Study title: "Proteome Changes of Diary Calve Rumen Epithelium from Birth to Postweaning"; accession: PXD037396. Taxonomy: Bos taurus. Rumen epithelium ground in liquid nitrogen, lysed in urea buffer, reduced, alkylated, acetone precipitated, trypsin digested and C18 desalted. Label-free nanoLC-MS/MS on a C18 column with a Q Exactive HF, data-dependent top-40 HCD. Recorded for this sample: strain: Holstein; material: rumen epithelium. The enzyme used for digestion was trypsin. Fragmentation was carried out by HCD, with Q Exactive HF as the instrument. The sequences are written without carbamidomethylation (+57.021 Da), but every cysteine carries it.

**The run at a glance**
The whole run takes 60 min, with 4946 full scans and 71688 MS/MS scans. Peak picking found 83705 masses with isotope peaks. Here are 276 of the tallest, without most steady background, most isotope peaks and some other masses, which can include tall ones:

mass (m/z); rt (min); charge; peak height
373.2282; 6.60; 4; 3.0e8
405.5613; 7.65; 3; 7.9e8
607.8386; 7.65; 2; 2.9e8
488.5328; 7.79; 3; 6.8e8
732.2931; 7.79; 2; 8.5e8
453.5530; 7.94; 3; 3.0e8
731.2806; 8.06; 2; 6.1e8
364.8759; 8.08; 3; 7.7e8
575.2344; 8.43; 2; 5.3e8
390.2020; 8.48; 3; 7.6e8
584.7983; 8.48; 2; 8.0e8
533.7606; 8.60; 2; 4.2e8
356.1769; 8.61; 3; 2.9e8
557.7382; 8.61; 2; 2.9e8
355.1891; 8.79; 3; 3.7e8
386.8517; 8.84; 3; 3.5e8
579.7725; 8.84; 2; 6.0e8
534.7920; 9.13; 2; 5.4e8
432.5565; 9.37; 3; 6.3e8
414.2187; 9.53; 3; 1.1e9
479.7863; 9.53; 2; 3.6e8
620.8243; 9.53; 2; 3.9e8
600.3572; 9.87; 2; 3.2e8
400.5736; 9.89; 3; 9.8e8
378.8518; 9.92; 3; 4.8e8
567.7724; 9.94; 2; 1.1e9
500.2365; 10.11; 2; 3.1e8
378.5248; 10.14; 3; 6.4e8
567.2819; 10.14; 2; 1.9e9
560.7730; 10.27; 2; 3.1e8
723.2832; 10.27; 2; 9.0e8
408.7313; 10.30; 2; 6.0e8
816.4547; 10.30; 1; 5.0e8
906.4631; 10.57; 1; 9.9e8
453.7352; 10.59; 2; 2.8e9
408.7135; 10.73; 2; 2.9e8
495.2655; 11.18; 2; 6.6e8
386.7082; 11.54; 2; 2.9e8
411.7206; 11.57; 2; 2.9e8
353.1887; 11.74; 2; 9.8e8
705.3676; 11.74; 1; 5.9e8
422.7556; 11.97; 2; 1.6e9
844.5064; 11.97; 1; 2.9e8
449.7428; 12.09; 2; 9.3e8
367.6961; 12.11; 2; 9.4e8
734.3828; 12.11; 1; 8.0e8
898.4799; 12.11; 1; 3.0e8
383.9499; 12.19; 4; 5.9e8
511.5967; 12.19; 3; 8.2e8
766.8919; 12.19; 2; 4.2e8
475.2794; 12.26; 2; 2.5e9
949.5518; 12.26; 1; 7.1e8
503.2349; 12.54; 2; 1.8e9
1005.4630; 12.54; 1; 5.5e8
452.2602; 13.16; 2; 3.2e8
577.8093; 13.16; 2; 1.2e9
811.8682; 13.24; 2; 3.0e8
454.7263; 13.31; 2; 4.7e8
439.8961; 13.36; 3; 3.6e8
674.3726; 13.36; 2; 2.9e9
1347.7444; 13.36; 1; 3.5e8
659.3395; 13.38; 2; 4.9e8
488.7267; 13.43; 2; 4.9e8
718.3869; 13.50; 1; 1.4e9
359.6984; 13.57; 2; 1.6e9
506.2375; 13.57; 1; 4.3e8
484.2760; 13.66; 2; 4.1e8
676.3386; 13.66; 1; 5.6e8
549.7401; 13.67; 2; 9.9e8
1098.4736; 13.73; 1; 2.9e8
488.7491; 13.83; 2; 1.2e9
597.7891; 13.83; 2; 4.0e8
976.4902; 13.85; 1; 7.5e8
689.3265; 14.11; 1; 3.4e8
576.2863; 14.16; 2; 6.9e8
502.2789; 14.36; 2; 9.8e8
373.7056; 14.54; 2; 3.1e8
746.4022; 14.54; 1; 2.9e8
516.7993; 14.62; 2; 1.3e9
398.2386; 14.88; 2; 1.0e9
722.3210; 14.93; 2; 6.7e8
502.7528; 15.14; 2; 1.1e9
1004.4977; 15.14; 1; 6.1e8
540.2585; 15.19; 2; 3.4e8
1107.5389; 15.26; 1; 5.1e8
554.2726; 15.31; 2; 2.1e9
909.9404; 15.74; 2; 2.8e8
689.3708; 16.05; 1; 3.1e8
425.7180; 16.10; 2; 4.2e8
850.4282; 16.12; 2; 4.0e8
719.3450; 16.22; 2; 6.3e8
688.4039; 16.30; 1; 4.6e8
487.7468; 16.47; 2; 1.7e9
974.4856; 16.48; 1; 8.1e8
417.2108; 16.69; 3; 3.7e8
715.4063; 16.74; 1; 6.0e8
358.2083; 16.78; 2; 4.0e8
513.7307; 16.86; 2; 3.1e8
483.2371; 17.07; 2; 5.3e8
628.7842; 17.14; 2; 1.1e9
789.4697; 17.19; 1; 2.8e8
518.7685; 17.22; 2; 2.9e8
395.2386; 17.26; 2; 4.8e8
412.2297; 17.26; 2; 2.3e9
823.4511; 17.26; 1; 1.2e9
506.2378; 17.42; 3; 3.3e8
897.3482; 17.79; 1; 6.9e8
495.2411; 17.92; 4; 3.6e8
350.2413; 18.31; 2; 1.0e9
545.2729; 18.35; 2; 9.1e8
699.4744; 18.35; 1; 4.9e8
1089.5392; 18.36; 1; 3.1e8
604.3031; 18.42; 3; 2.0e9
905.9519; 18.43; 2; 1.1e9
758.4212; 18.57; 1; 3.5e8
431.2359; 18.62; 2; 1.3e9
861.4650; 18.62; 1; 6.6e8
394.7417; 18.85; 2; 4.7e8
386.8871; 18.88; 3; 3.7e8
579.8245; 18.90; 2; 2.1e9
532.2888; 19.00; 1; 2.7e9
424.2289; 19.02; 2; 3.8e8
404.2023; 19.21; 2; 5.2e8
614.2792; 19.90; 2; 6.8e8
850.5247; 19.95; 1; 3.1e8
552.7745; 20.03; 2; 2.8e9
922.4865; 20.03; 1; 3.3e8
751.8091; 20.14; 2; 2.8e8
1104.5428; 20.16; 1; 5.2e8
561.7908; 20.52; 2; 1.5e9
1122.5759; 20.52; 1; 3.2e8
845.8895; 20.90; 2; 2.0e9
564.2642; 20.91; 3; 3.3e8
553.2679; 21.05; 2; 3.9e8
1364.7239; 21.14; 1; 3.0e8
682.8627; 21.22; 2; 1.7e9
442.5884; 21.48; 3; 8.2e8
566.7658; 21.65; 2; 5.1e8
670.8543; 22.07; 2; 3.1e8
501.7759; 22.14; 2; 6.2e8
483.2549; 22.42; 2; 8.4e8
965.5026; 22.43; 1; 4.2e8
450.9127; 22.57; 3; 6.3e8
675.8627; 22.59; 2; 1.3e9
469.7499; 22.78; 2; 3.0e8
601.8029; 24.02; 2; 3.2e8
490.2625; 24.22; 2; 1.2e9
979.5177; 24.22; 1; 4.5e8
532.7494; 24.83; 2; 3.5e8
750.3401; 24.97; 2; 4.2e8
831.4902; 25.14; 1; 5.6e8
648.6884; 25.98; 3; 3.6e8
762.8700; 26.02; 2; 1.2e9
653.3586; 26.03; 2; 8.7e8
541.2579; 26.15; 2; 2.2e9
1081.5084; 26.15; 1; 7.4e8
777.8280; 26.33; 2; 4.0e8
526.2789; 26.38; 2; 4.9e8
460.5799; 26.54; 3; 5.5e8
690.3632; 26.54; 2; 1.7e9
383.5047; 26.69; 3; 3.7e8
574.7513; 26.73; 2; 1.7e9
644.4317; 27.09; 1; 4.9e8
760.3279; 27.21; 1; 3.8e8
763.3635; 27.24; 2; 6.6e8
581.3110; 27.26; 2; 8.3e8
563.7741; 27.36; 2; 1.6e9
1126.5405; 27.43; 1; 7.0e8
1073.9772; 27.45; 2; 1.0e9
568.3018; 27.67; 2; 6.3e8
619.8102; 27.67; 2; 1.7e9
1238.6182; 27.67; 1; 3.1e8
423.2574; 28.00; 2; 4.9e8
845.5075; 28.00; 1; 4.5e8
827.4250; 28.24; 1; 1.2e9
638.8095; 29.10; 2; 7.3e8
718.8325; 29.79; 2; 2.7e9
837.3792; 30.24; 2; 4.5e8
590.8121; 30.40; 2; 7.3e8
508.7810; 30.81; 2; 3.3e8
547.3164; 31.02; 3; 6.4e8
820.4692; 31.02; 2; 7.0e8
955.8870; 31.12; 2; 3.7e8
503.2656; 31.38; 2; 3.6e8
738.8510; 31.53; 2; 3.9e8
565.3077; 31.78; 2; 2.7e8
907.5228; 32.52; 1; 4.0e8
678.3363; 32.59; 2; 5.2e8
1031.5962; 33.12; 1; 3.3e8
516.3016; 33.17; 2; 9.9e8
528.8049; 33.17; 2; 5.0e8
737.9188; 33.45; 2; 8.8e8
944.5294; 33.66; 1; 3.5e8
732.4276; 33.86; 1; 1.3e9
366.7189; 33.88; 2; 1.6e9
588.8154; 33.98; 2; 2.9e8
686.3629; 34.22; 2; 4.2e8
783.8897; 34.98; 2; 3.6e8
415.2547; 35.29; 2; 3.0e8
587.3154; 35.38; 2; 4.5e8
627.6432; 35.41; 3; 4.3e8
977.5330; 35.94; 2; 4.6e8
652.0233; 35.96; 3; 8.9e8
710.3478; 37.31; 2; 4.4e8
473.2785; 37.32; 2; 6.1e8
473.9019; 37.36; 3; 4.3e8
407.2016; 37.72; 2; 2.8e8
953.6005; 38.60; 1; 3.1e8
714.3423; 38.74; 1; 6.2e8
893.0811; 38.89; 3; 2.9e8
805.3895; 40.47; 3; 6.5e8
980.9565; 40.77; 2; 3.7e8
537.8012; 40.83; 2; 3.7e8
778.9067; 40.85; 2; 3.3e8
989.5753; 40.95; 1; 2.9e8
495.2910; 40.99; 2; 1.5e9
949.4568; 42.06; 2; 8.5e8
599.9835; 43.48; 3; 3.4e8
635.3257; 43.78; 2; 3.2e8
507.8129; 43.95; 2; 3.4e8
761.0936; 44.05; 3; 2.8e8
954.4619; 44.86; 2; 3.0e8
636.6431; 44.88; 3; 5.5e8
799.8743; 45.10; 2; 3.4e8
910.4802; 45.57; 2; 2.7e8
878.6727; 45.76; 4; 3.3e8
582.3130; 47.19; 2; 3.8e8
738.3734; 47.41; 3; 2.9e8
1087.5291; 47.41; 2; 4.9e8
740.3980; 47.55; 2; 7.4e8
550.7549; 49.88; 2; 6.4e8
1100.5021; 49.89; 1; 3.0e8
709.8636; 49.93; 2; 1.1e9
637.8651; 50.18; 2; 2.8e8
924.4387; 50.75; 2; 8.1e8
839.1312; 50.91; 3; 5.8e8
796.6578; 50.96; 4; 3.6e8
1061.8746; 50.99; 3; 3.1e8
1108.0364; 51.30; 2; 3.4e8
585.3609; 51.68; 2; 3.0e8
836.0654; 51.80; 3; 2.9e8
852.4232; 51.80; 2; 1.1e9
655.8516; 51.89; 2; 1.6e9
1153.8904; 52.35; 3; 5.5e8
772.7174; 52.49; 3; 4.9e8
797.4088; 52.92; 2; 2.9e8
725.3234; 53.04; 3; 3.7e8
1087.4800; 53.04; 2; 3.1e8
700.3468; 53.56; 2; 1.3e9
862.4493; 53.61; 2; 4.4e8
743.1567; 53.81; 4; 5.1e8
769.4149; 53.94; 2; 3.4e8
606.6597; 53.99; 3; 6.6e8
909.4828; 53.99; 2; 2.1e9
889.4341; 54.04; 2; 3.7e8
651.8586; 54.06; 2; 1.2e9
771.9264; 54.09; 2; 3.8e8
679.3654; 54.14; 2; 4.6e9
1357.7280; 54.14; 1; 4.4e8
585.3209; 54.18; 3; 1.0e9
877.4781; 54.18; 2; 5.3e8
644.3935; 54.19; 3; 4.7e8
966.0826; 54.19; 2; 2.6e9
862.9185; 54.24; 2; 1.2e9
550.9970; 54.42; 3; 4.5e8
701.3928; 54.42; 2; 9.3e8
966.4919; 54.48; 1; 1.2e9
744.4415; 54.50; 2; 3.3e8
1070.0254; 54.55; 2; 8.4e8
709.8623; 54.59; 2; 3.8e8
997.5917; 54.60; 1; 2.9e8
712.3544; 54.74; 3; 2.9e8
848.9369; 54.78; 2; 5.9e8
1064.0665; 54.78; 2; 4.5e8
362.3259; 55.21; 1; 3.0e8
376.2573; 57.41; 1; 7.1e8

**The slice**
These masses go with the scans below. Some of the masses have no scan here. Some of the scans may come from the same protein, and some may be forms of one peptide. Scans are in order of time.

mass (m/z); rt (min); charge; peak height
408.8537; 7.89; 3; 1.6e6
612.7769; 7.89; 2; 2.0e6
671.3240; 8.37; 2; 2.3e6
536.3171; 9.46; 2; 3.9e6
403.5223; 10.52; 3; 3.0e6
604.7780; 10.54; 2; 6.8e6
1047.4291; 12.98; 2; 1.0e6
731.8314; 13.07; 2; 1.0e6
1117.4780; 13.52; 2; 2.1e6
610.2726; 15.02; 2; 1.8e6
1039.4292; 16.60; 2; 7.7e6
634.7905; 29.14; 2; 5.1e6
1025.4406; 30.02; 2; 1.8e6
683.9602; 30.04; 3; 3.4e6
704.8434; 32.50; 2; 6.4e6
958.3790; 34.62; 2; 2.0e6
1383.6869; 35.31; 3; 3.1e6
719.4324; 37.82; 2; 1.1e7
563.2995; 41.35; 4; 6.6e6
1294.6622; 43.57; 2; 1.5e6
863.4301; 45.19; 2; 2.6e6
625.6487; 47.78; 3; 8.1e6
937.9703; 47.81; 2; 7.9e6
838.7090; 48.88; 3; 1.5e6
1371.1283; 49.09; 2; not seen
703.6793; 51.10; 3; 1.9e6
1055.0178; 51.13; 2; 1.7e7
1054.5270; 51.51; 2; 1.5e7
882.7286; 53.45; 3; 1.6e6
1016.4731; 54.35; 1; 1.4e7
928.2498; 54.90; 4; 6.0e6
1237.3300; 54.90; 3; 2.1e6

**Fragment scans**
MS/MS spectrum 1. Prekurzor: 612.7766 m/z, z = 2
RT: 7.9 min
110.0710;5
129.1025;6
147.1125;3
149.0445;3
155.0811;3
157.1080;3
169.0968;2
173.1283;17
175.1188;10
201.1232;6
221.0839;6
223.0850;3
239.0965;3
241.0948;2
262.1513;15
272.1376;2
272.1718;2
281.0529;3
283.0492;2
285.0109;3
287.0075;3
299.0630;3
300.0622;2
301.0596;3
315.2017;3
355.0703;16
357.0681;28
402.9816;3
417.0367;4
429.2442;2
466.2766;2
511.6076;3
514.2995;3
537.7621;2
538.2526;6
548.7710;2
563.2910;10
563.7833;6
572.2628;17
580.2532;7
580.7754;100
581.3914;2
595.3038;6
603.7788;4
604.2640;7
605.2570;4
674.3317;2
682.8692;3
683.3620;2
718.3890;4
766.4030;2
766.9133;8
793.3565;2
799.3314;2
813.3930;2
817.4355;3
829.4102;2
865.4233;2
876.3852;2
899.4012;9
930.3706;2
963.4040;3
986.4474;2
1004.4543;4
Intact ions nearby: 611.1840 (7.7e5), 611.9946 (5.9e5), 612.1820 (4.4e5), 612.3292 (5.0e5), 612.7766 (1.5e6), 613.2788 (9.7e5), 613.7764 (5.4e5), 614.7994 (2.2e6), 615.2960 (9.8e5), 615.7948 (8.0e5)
Proposed sequence: RQM[Oxidation]ELCESR - fairly confident
Source protein: Desmoplakin (DSP, E1BKT9)
Peak identities: prec-CH4SO++ at 580.7754; y2 at 262.1513; y1 at 175.1188; b7-CH4SO at 899.4012; prec-NH3++ at 604.2640; prec-H2O++ at 603.7788; y8-CH4SO at 1004.4543; y1-H2O at 157.1080; b7 at 963.4040; y7-CH4SO at 876.3852; b5 at 674.3317; y6 at 793.3565

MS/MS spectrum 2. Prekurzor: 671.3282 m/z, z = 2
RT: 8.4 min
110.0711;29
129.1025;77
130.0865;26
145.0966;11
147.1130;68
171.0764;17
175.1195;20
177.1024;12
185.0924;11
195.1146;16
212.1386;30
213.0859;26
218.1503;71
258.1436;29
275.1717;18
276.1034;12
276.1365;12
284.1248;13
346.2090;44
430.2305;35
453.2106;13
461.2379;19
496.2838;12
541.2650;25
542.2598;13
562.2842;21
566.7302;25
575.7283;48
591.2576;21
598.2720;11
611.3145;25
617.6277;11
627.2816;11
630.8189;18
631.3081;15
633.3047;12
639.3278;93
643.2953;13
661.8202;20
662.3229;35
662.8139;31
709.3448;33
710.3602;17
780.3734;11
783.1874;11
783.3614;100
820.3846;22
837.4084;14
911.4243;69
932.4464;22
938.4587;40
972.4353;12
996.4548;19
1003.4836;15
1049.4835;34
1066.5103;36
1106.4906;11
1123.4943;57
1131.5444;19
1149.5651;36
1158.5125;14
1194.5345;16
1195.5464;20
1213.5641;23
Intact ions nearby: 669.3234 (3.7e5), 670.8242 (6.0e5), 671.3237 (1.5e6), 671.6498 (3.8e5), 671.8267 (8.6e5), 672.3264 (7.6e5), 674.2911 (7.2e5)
Proposed sequence: KM[Oxidation]QTQFTDAQK - confident
Source protein: Desmoplakin (DSP, E1BKT9)
Peak identities: prec-CH4SO++ at 639.3278; y1-H2O at 129.1025; y1 at 147.1130; y3 at 346.2090; y8 at 938.4587; y9 at 1066.5103; prec-H2O++ at 662.3229; b9-H2O at 1049.4835; y6 at 709.3448; prec-NH3++ at 662.8139; b2-CH4SO at 212.1386; y2-NH3 at 258.1436; y1-NH3 at 130.0865; y10 at 1213.5641; b8-CH4SO at 932.4464; y7-NH3 at 820.3846; y5 at 562.2842; b10 at 1195.5464; b10-CH4SO at 1131.5444; y4 at 461.2379; b8 at 996.4548; y2 at 275.1717; b9-CH4SO at 1003.4836; y7 at 837.4084; b5 at 633.3047; b2 at 276.1365; b6 at 780.3734; b10++ at 598.2720

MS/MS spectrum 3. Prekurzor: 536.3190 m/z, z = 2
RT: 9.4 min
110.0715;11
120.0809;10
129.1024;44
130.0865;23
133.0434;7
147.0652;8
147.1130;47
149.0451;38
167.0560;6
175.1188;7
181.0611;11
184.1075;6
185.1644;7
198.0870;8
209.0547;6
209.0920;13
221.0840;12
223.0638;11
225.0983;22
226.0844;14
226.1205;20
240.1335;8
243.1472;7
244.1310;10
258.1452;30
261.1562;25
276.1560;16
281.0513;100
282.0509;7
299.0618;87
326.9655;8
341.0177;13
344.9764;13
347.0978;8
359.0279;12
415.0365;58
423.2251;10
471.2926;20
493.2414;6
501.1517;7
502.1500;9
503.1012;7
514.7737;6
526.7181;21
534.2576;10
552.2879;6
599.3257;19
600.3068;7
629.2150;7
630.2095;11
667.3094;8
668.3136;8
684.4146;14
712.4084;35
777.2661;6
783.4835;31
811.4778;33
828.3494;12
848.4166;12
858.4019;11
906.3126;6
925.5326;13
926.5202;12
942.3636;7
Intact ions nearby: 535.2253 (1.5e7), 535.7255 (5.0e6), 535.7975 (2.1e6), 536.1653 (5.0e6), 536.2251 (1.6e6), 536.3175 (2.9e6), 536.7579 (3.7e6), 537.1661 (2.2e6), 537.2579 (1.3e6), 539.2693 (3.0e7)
Proposed sequence: RQVQSLVNK - confident
Source protein: Desmoplakin (DSP, E1BKT9)
Peak identities: y1 at 147.1130; y1-H2O at 129.1024; b6 at 712.4084; b7 at 811.4778; a7 at 783.4835; y2 at 261.1562; y1-NH3 at 130.0865; b5 at 599.3257; a6 at 684.4146; y2-NH3 at 244.1310; y2-H2O at 243.1472

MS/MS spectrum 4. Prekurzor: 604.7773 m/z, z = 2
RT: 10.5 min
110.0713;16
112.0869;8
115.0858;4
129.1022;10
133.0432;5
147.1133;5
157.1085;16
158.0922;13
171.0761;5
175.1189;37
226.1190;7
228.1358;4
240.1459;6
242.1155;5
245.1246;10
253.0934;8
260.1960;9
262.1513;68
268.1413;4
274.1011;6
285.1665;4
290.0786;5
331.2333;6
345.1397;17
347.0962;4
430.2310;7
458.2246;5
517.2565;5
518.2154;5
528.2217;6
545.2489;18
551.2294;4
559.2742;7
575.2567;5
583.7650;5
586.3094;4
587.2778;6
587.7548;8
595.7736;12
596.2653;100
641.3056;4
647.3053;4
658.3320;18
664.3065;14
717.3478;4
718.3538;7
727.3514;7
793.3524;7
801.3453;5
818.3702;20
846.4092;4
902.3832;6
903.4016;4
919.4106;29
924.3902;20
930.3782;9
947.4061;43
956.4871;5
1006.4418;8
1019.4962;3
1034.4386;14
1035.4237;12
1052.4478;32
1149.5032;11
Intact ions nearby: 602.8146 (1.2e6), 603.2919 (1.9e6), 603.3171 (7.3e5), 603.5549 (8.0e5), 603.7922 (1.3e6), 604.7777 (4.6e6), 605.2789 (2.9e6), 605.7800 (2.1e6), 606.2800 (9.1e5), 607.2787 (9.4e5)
Against scan 1, this peptide measures about 16.00 Da lighter. Recurring here: that scan's y1, y2 and y6. Shifted by that mass: that scan's b5 to 658.3320, b7 to 947.4061.
Proposed sequence: RQMELCESR - confident
Source protein: Desmoplakin (DSP, E1BKT9)
Peak identities: prec-NH3++ at 596.2653; y2 at 262.1513; b7 at 947.4061; y1 at 175.1189; y8 at 1052.4478; a7 at 919.4106; b6 at 818.3702; y7 at 924.3902; b4 at 545.2489; b5 at 658.3320; y1-H2O at 157.1085; b8 at 1034.4386; y5 at 664.3065; y1-NH3 at 158.0922; prec-H2O++ at 595.7736; y8-NH3 at 1035.4237; y2-NH3 at 245.1246; b7-NH3 at 930.3782; a8 at 1006.4418; immonium R-NH3 at 112.0869; y6 at 793.3524; b4-NH3 at 528.2217; a4 at 517.2565; immonium C(cam) at 133.0432; y8-NH3++ at 518.2154; int CE at 290.0786; y4 at 551.2294; b2 at 285.1665; b2-NH3 at 268.1413; b5-NH3 at 641.3056

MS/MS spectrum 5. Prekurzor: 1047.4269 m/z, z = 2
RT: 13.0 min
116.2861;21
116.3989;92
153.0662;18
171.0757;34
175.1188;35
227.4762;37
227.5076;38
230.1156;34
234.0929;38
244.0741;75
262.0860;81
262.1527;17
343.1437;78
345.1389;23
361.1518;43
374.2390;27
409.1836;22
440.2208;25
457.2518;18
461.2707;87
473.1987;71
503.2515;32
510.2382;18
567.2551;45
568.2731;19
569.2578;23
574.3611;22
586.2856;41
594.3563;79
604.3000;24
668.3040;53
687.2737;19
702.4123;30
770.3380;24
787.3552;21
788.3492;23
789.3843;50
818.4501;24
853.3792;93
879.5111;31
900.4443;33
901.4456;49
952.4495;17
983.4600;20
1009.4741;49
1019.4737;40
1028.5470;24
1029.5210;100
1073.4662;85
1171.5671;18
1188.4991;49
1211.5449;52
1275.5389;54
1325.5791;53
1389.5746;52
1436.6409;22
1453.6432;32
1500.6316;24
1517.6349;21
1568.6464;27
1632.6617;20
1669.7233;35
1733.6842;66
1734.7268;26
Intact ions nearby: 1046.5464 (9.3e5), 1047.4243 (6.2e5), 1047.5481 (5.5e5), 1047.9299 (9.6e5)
Proposed sequence: CTVTDQNSDGYGQTGTM[Oxidation]SR - confident
Source protein: Desmoplakin (DSP, E1BKT9)
Peak identities: y8 at 853.3792; y10 at 1073.4662; b2 at 262.0860; b3-H2O at 343.1437; b2-H2O at 244.0741; y16 at 1733.6842; y12 at 1275.5389; y13-CH4SO at 1325.5791; y6 at 668.3040; y13 at 1389.5746; y8-CH4SO at 789.3843; y10-CH4SO at 1009.4741; y11 at 1188.4991; y5 at 567.2551; b3 at 361.1518; a2 at 234.0929; y1 at 175.1188; y14-NH3 at 1500.6316; int TDQ at 345.1389; y3 at 409.1836; y14 at 1517.6349; y15 at 1632.6617; b6-H2O at 687.2737; y4 at 510.2382; y2 at 262.1527; y9-CH4SO at 952.4495

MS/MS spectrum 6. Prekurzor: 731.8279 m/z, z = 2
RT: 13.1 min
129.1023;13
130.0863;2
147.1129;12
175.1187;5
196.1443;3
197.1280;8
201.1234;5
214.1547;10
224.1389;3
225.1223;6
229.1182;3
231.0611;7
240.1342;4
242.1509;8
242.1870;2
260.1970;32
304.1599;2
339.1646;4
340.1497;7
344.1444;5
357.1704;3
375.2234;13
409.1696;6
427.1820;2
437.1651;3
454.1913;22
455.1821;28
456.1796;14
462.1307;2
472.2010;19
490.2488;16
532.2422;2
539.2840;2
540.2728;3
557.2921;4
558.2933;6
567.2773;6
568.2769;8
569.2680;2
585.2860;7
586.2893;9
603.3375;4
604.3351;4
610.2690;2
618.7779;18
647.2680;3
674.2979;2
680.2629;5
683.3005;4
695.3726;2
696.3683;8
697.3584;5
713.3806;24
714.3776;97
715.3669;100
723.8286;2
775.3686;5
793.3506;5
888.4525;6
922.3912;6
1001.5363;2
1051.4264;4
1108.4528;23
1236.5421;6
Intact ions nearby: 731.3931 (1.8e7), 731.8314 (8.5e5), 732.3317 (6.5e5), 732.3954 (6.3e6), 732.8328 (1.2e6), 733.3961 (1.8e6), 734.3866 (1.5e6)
Proposed sequence: GDECILKDNNER - fairly confident
Source protein: Desmoplakin (DSP, E1BKT9)
Peak identities: y7 at 888.4525; y1 at 175.1187; y6 at 775.3686; y5 at 647.2680; b4 at 462.1307; y4 at 532.2422; y8 at 1001.5363; y2 at 304.1599

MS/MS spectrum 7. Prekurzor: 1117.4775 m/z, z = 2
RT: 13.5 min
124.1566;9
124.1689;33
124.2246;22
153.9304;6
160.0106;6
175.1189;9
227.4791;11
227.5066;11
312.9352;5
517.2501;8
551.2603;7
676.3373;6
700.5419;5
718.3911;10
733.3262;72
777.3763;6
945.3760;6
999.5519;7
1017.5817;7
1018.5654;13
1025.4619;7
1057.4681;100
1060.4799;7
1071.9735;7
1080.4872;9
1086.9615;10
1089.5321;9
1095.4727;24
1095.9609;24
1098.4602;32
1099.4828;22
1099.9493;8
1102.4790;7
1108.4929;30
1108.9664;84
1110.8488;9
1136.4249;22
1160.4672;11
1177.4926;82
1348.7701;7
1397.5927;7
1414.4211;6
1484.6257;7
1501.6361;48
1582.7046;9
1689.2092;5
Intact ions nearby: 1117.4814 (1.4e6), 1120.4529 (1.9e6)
Proposed sequence: RCTVTDQNSDGYGQTGTMSR - fairly confident
Source protein: Desmoplakin (DSP, E1BKT9)
Peak identities: y10 at 1057.4681; prec-NH3++ at 1108.9664; b10 at 1177.4926; b6 at 733.3262; y14 at 1501.6361; prec-H2O++ at 1108.4929; b10-NH3 at 1160.4672; y1 at 175.1189; b4 at 517.2501; b12 at 1397.5927; y5 at 551.2603; y14-NH3 at 1484.6257

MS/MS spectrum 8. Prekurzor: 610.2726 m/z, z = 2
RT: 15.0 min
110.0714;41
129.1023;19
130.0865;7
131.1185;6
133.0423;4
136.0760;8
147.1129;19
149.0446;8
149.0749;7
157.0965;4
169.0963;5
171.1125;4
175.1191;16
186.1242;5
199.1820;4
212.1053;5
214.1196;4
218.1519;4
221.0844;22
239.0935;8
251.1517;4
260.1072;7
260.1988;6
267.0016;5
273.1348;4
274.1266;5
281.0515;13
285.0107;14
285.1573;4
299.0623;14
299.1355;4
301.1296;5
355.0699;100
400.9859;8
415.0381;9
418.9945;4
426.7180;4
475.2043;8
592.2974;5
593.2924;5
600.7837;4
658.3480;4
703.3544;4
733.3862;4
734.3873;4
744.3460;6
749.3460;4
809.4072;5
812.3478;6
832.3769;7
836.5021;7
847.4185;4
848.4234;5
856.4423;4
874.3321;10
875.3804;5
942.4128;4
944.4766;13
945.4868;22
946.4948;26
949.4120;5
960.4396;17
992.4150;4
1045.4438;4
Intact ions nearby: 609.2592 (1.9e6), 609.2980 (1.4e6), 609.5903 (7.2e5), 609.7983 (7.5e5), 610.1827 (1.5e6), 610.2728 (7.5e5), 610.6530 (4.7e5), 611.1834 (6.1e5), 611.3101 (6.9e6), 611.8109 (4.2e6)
Proposed sequence: MQTQFTDAQK, carrying a sodium ion in place of a proton (+21.982 Da) at an undetermined site - doubtful
Source protein: Desmoplakin (DSP, E1BKT9), if the peptide is right
Peak identities: y1-H2O at 129.1023; y1 at 147.1129; y8 at 960.4396; b7 at 874.3321; b2 at 260.1072; y1-NH3 at 130.0865; y8-H2O at 942.4128

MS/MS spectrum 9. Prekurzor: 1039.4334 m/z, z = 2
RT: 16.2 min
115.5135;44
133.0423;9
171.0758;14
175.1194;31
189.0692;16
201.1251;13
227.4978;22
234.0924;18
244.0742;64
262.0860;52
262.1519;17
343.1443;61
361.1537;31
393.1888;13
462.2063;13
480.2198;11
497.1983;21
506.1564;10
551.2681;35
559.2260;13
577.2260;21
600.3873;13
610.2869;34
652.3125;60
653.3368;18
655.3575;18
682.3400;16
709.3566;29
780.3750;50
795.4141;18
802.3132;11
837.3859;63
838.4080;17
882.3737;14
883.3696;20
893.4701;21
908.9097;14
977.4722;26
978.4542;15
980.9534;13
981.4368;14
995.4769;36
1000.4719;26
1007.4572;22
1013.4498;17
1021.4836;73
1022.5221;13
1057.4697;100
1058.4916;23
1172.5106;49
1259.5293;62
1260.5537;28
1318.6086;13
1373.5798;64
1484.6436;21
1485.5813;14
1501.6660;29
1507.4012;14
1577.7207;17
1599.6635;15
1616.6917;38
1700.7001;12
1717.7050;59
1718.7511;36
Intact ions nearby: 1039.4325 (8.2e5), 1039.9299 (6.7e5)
Compared with scan 5, the neutral mass is about 15.99 Da lighter. Shared peaks include scan 5's b2, b3, y1 and y2. Shifted by that mass: scan 5's y3 to 393.1888, y5 to 551.2681, y6 to 652.3125, y8 to 837.3859, y10 to 1057.4697.
Proposed sequence: CTVTDQNSDGYGQTGTMSR - confident
Source protein: Desmoplakin (DSP, E1BKT9)
Peak identities: y10 at 1057.4697; b2-H2O at 244.0742; y13 at 1373.5798; y8 at 837.3859; y12 at 1259.5293; b3-H2O at 343.1443; y6 at 652.3125; y16 at 1717.7050; b2 at 262.0860; y7 at 780.3750; y11 at 1172.5106; y15 at 1616.6917; y5 at 551.2681; y1 at 175.1194; b3 at 361.1537; b5 at 577.2260; a2 at 234.0924; y2 at 262.1519; y15-NH3 at 1599.6635; y17++ at 908.9097; b4 at 462.2063; int TV at 201.1251; b5-H2O at 559.2260; y3 at 393.1888; y16-NH3 at 1700.7001; b7-NH3 at 802.3132; a1 at 133.0423

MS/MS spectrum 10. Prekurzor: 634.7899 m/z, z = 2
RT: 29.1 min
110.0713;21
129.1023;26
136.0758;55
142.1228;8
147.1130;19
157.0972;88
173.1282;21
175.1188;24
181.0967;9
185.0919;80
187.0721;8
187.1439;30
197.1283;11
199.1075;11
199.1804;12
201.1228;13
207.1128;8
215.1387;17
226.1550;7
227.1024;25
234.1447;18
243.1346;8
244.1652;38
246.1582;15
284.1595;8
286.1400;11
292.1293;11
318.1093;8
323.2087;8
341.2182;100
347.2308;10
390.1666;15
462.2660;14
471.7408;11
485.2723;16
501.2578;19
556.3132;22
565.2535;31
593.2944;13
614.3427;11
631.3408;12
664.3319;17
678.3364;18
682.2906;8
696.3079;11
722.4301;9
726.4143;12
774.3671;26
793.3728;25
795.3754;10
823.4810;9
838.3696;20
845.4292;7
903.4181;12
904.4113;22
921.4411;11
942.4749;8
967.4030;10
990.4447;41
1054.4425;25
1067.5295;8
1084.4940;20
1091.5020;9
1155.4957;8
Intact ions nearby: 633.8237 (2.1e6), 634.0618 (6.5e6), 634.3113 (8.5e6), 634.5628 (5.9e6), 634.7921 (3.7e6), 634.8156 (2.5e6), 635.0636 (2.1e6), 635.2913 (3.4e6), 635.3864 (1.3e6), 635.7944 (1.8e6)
Proposed sequence: LTSECLGWM[Oxidation]R - confident
Source protein: Desmoplakin (DSP, E1BKT9)
Peak identities: y8-CH4SO at 990.4447; y4 at 565.2535; a2 at 187.1439; y6-CH4SO at 774.3671; y8 at 1054.4425; y1 at 175.1188; y6 at 838.3696; y4-CH4SO at 501.2578; y5 at 678.3364; b2 at 215.1387; y7-CH4SO at 903.4181; b2-H2O at 197.1283; y5-CH4SO at 614.3427; y7 at 967.4030; y9 at 1155.4957; b3-H2O at 284.1595

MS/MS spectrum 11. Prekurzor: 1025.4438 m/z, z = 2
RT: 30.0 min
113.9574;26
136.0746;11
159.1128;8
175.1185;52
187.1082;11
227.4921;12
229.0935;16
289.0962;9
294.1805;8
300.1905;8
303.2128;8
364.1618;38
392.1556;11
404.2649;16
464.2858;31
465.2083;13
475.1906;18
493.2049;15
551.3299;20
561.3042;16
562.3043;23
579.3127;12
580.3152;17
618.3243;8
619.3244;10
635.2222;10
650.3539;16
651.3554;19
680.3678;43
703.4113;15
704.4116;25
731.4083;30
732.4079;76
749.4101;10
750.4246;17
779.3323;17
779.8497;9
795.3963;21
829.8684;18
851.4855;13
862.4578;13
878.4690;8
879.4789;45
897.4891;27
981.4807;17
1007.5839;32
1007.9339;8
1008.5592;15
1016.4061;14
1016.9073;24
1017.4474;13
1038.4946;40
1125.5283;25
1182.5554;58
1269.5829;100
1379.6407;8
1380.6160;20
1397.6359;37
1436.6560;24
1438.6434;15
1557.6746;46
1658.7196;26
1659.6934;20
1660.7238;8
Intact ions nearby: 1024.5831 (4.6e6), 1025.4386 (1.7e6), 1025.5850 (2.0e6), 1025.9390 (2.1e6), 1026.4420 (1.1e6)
Proposed sequence: GGGGYTCQSGSGWDEFTKR - confident
Source protein: Desmoplakin (DSP, E1BKT9)
Peak identities: y11 at 1269.5829; y10 at 1182.5554; y1 at 175.1185; y13 at 1557.6746; y5 at 680.3678; y8 at 1038.4946; a5 at 364.1618; y12 at 1397.6359; y14 at 1658.7196; y9 at 1125.5283; prec-NH3++ at 1016.9073; y6 at 795.3963; y12-NH3 at 1380.6160; y4 at 551.3299; b6-H2O at 475.1906; y14++ at 829.8684; y7 at 981.4807; y13++ at 779.3323; y3 at 404.2649; b4 at 229.0935; b6 at 493.2049; a6 at 465.2083; b5 at 392.1556; immonium Y at 136.0746; b7-H2O at 635.2222; int CQ at 289.0962; y2 at 303.2128; y12-H2O at 1379.6407

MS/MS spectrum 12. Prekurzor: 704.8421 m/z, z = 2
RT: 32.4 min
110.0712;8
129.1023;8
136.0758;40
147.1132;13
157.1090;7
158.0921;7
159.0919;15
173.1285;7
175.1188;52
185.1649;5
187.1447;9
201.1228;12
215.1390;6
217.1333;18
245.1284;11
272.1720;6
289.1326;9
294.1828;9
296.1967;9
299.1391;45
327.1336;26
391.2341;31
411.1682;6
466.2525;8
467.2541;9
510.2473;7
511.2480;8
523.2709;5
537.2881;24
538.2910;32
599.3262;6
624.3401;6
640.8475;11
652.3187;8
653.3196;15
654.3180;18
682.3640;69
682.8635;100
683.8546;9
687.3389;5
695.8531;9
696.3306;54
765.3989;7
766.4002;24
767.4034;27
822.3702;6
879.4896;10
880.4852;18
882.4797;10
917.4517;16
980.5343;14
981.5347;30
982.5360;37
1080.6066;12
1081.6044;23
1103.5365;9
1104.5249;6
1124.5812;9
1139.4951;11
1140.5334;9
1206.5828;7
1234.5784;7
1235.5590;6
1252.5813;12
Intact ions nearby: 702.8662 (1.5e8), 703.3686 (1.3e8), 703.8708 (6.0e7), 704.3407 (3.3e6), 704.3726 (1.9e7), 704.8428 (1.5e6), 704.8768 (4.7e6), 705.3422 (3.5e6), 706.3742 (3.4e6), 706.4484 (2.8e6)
Proposed sequence: RLTSECLGWMR - confident
Source protein: Desmoplakin (DSP, E1BKT9)
Peak identities: prec-NH3++ at 696.3306; y1 at 175.1188; b8 at 917.4517; immonium W at 159.0919; y10 at 1252.5813; y9 at 1139.4951; y2-NH3 at 289.1326; b9 at 1103.5365; y1-NH3 at 158.0921; a10 at 1206.5828; b10 at 1234.5784; y1-H2O at 157.1090; y6 at 822.3702; y10-NH3 at 1235.5590

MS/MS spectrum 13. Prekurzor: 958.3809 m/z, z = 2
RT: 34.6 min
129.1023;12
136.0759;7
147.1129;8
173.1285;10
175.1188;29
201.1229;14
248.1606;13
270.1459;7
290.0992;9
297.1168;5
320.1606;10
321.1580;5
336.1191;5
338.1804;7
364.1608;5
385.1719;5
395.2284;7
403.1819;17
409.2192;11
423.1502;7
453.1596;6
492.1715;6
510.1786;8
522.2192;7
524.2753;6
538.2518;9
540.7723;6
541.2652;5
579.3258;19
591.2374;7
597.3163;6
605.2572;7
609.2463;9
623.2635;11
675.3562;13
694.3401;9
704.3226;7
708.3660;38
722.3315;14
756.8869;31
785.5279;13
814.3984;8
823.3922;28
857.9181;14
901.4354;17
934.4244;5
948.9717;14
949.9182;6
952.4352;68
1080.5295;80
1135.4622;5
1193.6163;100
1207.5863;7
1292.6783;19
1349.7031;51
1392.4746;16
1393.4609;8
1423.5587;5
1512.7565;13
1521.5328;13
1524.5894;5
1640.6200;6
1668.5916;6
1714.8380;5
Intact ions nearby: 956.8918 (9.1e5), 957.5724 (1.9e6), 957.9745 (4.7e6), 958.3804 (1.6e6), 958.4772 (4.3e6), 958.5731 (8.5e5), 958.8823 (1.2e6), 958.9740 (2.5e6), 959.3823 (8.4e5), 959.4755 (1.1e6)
Proposed sequence: GGGGYTCQSGSGWDEFTK + a sodium ion in place of a proton (+21.982 Da) (site open) - tentative
Source protein: Desmoplakin (DSP, E1BKT9), if the peptide is right
Peak identities: b14 at 1392.4746; b15 at 1521.5328; y2 at 248.1606; y1-H2O at 129.1023; y11-H2O++ at 623.2635; y1 at 147.1129; y3 at 395.2284; immonium Y at 136.0759; y4 at 524.2753; b16 at 1668.5916; y13 at 1524.5894; y12 at 1423.5587; y10 at 1135.4622

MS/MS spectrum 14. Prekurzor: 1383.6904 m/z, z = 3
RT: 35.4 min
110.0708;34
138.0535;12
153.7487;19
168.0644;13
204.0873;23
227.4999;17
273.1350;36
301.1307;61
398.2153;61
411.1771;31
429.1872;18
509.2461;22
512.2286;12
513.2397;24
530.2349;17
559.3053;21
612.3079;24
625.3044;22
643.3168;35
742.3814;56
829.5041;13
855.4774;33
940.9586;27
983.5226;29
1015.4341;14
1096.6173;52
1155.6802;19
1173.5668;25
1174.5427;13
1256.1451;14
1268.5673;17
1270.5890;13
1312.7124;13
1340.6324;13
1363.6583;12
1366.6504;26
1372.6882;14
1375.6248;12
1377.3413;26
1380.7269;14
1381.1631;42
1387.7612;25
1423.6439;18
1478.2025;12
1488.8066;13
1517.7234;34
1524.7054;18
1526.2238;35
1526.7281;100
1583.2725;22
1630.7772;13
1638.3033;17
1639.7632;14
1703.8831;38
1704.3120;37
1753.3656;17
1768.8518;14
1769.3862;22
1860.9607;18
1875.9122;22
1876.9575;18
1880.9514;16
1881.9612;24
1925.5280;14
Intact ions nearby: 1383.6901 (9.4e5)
Proposed sequence: HYQTLVIQLPGHPQHQTVTTTEITHLGTCQDVN[Deamidated]HNK picked at isotope +2 - fairly confident
Source protein: Desmoplakin (DSP, E1BKT9)
Peak identities: y27++ M+1 at 1526.7281; b2 at 301.1307; y3 at 398.2153; b6 at 742.3814; b9 at 1096.6173; a2 at 273.1350; y27++ at 1526.2238; b5 at 643.3168; immonium H at 110.0708; y27-NH3++ at 1517.7234; b7 at 855.4774; b3-H2O at 411.1771; b8 at 983.5226; prec-NH3+++ at 1377.3413; b12 at 1387.7612; y4 at 513.2397; y5 at 612.3079; b5-H2O at 625.3044; y12 at 1423.6439; b3 at 429.1872; b16-NH3 at 1860.9607; y13 at 1524.7054; y11-H2O at 1268.5673; b29-NH3++ at 1638.3033; b4 at 530.2349; y8 at 1015.4341; b4-H2O at 512.2286

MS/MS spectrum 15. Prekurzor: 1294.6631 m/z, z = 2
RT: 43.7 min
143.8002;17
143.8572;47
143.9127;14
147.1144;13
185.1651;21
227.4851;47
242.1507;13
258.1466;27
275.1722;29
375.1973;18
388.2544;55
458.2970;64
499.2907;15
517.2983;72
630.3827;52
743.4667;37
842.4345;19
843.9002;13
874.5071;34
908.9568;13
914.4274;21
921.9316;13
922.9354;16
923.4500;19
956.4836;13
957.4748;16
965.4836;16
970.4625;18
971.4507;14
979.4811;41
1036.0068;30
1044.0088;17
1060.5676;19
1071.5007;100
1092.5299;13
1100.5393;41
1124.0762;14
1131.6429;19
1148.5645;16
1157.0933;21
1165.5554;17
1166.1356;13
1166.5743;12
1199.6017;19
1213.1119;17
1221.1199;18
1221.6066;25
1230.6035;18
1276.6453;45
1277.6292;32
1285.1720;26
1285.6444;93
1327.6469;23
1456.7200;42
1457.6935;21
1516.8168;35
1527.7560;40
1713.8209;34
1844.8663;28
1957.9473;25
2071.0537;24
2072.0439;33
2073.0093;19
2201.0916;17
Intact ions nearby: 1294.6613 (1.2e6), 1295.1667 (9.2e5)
Proposed sequence: VIETNRENDKQEAWMLIELQK picked at isotope +1 - confident
Source protein: Desmoplakin (DSP, E1BKT9)
Peak identities: b9 at 1071.5007; prec-NH3++ at 1285.6444; y4 at 517.2983; y3 at 388.2544; y5 at 630.3827; b12 at 1456.7200; b16++ at 979.4811; b18++ at 1100.5393; b13 at 1527.7560; y6 at 743.4667; y12 at 1516.8168; b14 at 1713.8209; y7 at 874.5071; b17 M+1 at 2072.0439; b17++ at 1036.0068; y2 at 275.1722; b15 at 1844.8663; y2-NH3 at 258.1466; prec-H2O++ at 1285.1720; b16 at 1957.9473; b17 at 2071.0537; b11 at 1327.6469; b19++ at 1157.0933; b15-NH3++ at 914.4274; a2 at 185.1651; b7 at 842.4345; y8 at 1060.5676; b10 at 1199.6017; y9 at 1131.6429; b16-H2O++ at 970.4625; b20++ at 1221.1199; b19-NH3++ at 1148.5645; b15++ at 922.9354; y4-H2O at 499.2907; y1 at 147.1144; b8 at 956.4836; int LQ at 242.1507

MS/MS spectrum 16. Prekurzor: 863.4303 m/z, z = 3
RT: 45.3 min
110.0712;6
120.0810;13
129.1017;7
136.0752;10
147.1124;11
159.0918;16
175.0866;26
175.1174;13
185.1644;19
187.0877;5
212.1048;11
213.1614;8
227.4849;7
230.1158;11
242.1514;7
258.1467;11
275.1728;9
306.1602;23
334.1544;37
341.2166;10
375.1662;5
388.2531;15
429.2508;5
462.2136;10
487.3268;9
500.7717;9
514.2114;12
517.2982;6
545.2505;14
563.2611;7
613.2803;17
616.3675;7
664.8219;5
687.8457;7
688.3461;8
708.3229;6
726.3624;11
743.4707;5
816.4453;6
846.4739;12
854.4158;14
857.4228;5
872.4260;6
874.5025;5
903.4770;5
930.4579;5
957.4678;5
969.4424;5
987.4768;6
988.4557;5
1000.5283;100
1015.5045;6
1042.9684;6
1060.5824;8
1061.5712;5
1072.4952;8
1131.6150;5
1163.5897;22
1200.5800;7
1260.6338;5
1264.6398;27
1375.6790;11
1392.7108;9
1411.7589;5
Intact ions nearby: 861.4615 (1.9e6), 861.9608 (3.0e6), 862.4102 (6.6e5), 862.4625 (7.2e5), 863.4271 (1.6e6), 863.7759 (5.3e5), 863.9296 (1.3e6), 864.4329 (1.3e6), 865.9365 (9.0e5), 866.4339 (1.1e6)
Proposed sequence: VIETNREN[Deamidated]DKQEAWMLIELQK - tentative / VIETN[Deamidated]RENDKQEAWMLIELQK - doubtful
The fragments leave the site open.
Source protein: Desmoplakin (DSP, E1BKT9)
Peak identities under the best match: a2 at 185.1644; immonium W at 159.0918; y3 at 388.2531; y1 at 147.1124; y2-NH3 at 258.1467; y2 at 275.1728; b2 at 213.1614; b9 at 1072.4952; y8 at 1060.5824; y1-H2O at 129.1017; b10 at 1200.5800; y4 at 517.2982; b8 at 957.4678; y9 at 1131.6150; y7 at 874.5025; y6 at 743.4707; y7-NH3++ at 429.2508; prec-H2O+++ at 857.4228; b11++ at 664.8219

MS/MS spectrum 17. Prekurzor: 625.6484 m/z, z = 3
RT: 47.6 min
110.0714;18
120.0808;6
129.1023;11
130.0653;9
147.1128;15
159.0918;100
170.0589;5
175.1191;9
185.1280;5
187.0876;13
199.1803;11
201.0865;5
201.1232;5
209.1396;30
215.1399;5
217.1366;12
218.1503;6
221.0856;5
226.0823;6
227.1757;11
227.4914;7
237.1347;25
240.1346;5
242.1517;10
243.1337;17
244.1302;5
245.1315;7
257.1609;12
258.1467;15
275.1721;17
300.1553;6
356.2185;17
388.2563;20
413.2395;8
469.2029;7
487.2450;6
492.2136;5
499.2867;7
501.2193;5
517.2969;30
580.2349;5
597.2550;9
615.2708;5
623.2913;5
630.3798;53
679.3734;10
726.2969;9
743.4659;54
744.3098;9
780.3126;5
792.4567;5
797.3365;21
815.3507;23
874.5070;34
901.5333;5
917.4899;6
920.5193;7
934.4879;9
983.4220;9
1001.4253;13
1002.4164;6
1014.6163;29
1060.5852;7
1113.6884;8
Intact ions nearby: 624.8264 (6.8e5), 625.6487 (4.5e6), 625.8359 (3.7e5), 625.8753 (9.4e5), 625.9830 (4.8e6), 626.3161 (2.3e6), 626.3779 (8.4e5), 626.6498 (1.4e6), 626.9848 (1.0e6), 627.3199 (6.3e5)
Proposed sequence: ENDKQEAWMLIELQK - confident
Source protein: Desmoplakin (DSP, E1BKT9)
Peak identities: immonium W at 159.0918; y6 at 743.4659; y5 at 630.3798; y7 at 874.5070; y4 at 517.2969; b7 at 815.3507; b7-H2O at 797.3365; y3 at 388.2563; int IE at 243.1337; y2 at 275.1721; int LIE at 356.2185; y2-NH3 at 258.1467; y1 at 147.1128; b8 at 1001.4253; int ML-CO at 217.1366; y2-H2O at 257.1609; int LI-CO at 199.1803; int LI at 227.1757; y1-H2O at 129.1023; int LQ at 242.1517; b8-H2O at 983.4220; b5-H2O at 597.2550; b6 at 744.3098; b6-H2O at 726.2969; y8 at 1060.5852; b4-H2O at 469.2029; int ML at 245.1315; y4-H2O at 499.2867; b2-H2O at 226.0823; b8++ at 501.2193; int IE-CO at 215.1399; b5 at 615.2708; b8-H2O++ at 492.2136; int DK at 244.1302; int EA at 201.0865; b10++ at 623.2913
Likely co-fragmented peptide: HVLDTLIQLAK (2+), giving y2 at 218.1503; b2 at 237.1347; b6 at 679.3734; b7 at 792.4567; y8 at 901.5333; b8 at 920.5193; y9 at 1014.6163; y10 at 1113.6884

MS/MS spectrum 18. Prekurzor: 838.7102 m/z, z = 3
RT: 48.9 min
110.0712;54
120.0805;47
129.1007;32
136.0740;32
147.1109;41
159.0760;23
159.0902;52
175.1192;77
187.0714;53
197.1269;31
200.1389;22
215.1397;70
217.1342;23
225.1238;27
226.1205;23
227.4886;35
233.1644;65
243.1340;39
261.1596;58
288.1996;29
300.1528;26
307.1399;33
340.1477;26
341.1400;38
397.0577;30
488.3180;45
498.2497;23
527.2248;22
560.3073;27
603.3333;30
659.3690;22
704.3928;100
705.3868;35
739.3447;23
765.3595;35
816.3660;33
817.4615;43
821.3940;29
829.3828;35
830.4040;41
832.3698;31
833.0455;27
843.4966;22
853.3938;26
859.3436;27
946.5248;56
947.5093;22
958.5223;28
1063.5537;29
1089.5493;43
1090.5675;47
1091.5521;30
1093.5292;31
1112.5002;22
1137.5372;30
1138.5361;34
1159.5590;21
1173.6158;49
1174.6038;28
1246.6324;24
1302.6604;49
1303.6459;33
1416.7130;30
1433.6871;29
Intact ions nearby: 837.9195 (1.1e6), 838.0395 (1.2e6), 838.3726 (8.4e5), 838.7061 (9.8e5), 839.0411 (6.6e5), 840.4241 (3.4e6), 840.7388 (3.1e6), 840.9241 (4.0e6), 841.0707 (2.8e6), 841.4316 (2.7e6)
Proposed sequence: ELDECFAQANDQM[Oxidation]EITDSLIR - fairly confident
Source protein: Desmoplakin (DSP, E1BKT9)
Peak identities: y6 at 704.3928; y1 at 175.1192; a2 at 215.1397; y8 at 946.5248; immonium F at 120.0805; y4 at 488.3180; y7 at 817.4615; b2 at 243.1340; y2 at 288.1996; b2-H2O at 225.1238; prec-NH3+++ at 833.0455; b3-H2O at 340.1477

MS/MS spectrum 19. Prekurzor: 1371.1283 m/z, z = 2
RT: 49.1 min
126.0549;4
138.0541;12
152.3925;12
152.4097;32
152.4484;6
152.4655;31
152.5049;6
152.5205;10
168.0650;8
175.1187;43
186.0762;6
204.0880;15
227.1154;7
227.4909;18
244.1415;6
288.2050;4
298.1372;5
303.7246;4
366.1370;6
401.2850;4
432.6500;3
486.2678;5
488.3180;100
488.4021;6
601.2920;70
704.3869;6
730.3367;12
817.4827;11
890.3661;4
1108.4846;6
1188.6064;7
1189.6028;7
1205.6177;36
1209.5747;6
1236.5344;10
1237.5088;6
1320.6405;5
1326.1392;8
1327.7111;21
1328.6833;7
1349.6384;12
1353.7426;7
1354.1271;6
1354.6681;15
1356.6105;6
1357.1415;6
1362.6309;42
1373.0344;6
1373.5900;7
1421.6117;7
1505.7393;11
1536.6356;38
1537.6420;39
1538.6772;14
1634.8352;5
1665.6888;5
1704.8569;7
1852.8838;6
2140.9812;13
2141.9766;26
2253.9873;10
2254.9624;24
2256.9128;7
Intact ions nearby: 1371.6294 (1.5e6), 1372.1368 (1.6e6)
Compared with scan 18, the neutral mass is about 227.13 Da heavier. Shared peaks include scan 18's y1, y2, y4 and y6.
Proposed sequence: SRELDECFAQANDQMEITDSLIR - confident
Source protein: Desmoplakin (DSP, E1BKT9)
Peak identities: y4 at 488.3180; b5 at 601.2920; y1 at 175.1187; prec-NH3++ at 1362.6309; b13 M+1 at 1537.6420; b13 at 1536.6356; y10 at 1205.6177; y18 M+1 at 2141.9766; y18 at 2140.9812; b6 at 730.3367; y13 at 1505.7393; y7 at 817.4827; b10 at 1236.5344; b2-NH3 at 227.1154; y10-NH3 at 1188.6064; y10-NH3 M+1 at 1189.6028; b12 at 1421.6117; b9 at 1108.4846; y6 at 704.3869; b2 at 244.1415; b4 at 486.2678; y11 at 1320.6405; b7 at 890.3661; y2 at 288.2050; y3 at 401.2850

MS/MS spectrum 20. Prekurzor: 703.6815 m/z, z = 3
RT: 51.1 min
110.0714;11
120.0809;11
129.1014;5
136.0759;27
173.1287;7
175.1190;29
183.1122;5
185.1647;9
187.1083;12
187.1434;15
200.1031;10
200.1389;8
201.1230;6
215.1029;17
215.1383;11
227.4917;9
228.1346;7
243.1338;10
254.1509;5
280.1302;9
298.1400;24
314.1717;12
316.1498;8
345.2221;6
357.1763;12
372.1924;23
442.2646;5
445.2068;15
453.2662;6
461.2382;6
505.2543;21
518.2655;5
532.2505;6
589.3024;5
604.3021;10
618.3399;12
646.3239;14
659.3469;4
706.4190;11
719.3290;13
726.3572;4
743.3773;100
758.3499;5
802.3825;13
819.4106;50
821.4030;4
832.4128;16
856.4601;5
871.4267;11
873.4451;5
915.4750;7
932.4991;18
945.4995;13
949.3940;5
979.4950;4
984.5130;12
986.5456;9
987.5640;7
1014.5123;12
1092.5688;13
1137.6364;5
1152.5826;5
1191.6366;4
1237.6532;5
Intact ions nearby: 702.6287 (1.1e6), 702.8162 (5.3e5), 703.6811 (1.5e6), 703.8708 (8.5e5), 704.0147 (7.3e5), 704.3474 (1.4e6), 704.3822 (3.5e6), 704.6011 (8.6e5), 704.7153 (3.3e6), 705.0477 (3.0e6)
Proposed sequence: LENIN[Deamidated]GVTDGYLNSLCAVR - fairly confident
Source protein: Desmoplakin (DSP, E1BKT9)
Peak identities: y7 at 819.4106; y1 at 175.1190; immonium Y at 136.0759; int VTD-H2O at 298.1400; y4 at 505.2543; y8 at 932.4991; y7-NH3 at 802.3825; y5 at 618.3399; b3 at 357.1763; a2 at 215.1383; b2 at 243.1338; int VTD at 316.1498; y8-NH3 at 915.4750; y3 at 345.2221; y10 at 1152.5826

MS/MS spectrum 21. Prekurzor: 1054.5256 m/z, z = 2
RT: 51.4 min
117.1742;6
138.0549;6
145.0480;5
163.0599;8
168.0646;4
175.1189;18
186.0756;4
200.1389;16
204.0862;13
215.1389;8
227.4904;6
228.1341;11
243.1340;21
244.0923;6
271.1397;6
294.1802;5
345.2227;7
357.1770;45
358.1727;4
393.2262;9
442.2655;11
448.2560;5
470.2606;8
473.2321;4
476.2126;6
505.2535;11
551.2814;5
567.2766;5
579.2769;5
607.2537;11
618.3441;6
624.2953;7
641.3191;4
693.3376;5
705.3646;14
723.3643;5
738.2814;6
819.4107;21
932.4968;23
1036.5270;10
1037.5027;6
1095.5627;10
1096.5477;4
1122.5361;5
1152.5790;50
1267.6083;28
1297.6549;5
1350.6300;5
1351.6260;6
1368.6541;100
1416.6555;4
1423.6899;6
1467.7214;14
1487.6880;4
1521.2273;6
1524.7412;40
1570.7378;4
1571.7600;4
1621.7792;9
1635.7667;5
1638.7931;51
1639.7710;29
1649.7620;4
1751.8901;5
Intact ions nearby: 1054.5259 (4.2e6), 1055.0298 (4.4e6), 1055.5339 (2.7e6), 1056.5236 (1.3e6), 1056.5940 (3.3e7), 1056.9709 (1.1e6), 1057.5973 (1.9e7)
Relative to scan 20, the neutral mass is about 0.99 Da lighter. The peaks in common include scan 20's b3, y1, y3, y4, y5, y7, y8 and y10.
Proposed sequence: LENINGVTDGYLNSLCAVR - confident
Source protein: Desmoplakin (DSP, E1BKT9)
Peak identities: y12 at 1368.6541; y15 at 1638.7931; y10 at 1152.5790; b3 at 357.1770; y14 at 1524.7412; y11 at 1267.6083; y8 at 932.4968; y7 at 819.4107; b2 at 243.1340; y1 at 175.1189; int NI-CO at 200.1389; y13 at 1467.7214; y6 at 705.3646; y4 at 505.2535; a4 at 442.2655; int NI at 228.1341; y9 at 1095.5627; y15-NH3 at 1621.7792; b4 at 470.2606; a2 at 215.1389; b6-NH3 at 624.2953; y3 at 345.2227; y12-NH3 at 1351.6260; y5 at 618.3441; int NGV at 271.1397; int EN at 244.0923; y16 at 1751.8901; b7-NH3 at 723.3643; y12-H2O at 1350.6300; b5-NH3 at 567.2766; b6 at 641.3191

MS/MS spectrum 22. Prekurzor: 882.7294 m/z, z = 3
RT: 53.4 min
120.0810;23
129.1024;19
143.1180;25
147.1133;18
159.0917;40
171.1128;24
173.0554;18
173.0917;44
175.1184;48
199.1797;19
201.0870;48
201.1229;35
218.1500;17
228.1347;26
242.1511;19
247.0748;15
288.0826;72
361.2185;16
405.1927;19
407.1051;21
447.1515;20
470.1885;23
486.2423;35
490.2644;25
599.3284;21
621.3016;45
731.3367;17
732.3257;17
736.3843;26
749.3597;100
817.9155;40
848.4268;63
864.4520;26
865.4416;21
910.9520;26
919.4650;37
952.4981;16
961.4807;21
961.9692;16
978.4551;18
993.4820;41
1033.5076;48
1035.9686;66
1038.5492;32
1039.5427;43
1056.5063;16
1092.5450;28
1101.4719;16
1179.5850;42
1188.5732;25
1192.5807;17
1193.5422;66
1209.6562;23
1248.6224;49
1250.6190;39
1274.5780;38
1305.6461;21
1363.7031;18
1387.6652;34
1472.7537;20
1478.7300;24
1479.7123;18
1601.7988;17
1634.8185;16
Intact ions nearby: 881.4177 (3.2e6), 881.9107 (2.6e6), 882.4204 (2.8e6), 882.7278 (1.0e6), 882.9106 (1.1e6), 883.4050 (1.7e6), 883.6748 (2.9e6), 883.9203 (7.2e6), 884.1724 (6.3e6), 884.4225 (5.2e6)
Proposed sequence: AEMDMM[Oxidation]TWGVDLASVEQHISSHR - tentative / AEMDM[Oxidation]MTWGVDLASVEQHISSHR - doubtful
The fragments leave the site open.
Source protein: Desmoplakin (DSP, E1BKT9)
Peak identities under the best match: b2 at 201.0870; y1 at 175.1184; a2 at 173.0917; y10 at 1179.5850; y8 at 993.4820; immonium W at 159.0917; y15++ at 817.9155; y11 at 1250.6190; y4 at 486.2423; y9 at 1092.5450; y7 at 864.4520; y6 at 736.3843; y16++ at 910.9520; y13 at 1478.7300; y17++ at 961.4807; y5 at 599.3284; b4 at 447.1515; y12 at 1363.7031; y15 at 1634.8185
Likely co-fragmented peptide: GLATFCLDKDALKDEYDDLSDLNAVQMESVR (4+), giving b2 at 171.1128; b3 at 242.1511; y3 at 361.2185; b5 at 490.2644; y5 at 621.3016; y6 at 749.3597; y7 at 848.4268; y8 at 919.4650; y9 at 1033.5076; b12 at 1305.6461

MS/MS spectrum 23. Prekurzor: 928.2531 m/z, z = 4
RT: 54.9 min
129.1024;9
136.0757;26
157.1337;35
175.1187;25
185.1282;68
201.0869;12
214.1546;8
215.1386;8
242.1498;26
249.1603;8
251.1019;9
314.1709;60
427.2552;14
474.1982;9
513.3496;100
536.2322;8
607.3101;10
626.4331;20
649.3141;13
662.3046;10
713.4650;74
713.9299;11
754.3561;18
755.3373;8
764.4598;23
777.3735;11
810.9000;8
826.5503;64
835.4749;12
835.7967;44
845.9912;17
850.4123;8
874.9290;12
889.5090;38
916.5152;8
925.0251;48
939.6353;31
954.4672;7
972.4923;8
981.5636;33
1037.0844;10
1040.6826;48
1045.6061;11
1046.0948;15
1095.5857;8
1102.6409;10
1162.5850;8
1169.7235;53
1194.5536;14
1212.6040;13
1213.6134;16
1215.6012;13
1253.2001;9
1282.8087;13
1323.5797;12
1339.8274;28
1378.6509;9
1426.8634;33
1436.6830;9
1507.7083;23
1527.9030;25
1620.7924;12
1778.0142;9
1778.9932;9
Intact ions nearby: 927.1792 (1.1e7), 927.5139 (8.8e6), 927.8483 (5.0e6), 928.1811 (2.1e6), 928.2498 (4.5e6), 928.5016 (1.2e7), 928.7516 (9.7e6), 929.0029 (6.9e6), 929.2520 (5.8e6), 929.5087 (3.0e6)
Proposed sequence: IAELCANSIKDYELQLASYTSGLETLLSIPIKR - confident
Source protein: Desmoplakin (DSP, E1BKT9)
Peak identities: y4 at 513.3496; y6 at 713.4650; b2 at 185.1282; y7 at 826.5503; b3 at 314.1709; y10 at 1169.7235; y17++ at 925.0251; y9 at 1040.6826; y16++ at 889.5090; a2 at 157.1337; y13 at 1426.8634; y18++ at 981.5636; y8 at 939.6353; y12 at 1339.8274; immonium Y at 136.0757; int LQ at 242.1498; y14 at 1527.9030; y1 at 175.1187; y14++ at 764.4598; b13 at 1507.7083; y5 at 626.4331; b13++ at 754.3561; y15++ at 845.9912; b4 at 427.2552; b11 at 1215.6012; y11 at 1282.8087; b14 at 1620.7924; int AE at 201.0869; b15++ at 874.9290; y13++ at 713.9299; y19-NH3++ at 1037.0844; int SY at 251.1019; int AELC at 474.1982; y16 at 1778.0142; int TL at 215.1386; y17-NH3++ at 916.5152; int KDYE at 536.2322; b7-NH3 at 755.3373; int LQ-CO at 214.1546; b14++ at 810.9000; b9-H2O at 954.4672

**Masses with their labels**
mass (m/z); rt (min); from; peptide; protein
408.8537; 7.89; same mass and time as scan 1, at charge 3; RQM[Oxidation]ELCESR; DSP
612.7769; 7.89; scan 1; RQM[Oxidation]ELCESR; DSP
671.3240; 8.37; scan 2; KM[Oxidation]QTQFTDAQK; DSP
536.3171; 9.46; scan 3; RQVQSLVNK; DSP
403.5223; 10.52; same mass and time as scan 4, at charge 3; RQMELCESR; DSP
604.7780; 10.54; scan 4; RQMELCESR; DSP
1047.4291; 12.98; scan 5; CTVTDQNSDGYGQTGTM[Oxidation]SR; DSP
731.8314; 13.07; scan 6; GDECILKDNNER; DSP
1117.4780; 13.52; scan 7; RCTVTDQNSDGYGQTGTMSR; DSP
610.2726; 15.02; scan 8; MQTQFTDAQK and a sodium ion in place of a proton (+21.982 Da), position not fixed by the fragments (only a guess); DSP, if the peptide is right
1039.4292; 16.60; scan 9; CTVTDQNSDGYGQTGTMSR; DSP
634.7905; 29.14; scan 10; LTSECLGWM[Oxidation]R; DSP
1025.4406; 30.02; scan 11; GGGGYTCQSGSGWDEFTKR; DSP
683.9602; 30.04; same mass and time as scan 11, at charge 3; GGGGYTCQSGSGWDEFTKR; DSP
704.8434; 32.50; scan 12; RLTSECLGWMR; DSP
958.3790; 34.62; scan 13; GGGGYTCQSGSGWDEFTK plus a sodium ion in place of a proton (+21.982 Da), site not determined (only a guess); DSP, if the peptide is right
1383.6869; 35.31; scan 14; HYQTLVIQLPGHPQHQTVTTTEITHLGTCQDVN[Deamidated]HNK picked at isotope +2; DSP
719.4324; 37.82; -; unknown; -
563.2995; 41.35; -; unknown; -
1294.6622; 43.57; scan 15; VIETNRENDKQEAWMLIELQK picked at isotope +1; DSP
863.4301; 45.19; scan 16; VIETNREN[Deamidated]DKQEAWMLIELQK (site uncertain); DSP
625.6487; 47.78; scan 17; ENDKQEAWMLIELQK; DSP
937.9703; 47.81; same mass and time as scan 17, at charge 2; ENDKQEAWMLIELQK; DSP
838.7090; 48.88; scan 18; ELDECFAQANDQM[Oxidation]EITDSLIR; DSP
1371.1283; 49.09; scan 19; SRELDECFAQANDQMEITDSLIR; DSP
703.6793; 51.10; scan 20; LENIN[Deamidated]GVTDGYLNSLCAVR; DSP
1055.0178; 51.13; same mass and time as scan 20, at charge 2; LENIN[Deamidated]GVTDGYLNSLCAVR; DSP
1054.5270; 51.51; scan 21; LENINGVTDGYLNSLCAVR; DSP
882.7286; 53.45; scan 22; AEMDMM[Oxidation]TWGVDLASVEQHISSHR (site uncertain); DSP
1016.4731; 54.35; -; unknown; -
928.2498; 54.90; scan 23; IAELCANSIKDYELQLASYTSGLETLLSIPIKR; DSP
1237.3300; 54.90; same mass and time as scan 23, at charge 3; IAELCANSIKDYELQLASYTSGLETLLSIPIKR; DSP

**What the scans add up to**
- Scans 1, 2, 3, 4, 5, 6, 7, 9, 10, 11, 12, 14, 15, 16, 17, 18, 19, 20, 21, 22 and 23: 17 peptides of Desmoplakin (DSP, E1BKT9). These scans cover residues 55-74, 114-136, 178-206, 210-232, 443-451, 489-500, 617-684, 687-695, 763-781 and 960-992 of its 2889 residues. Scans 8 and 13 may belong here too.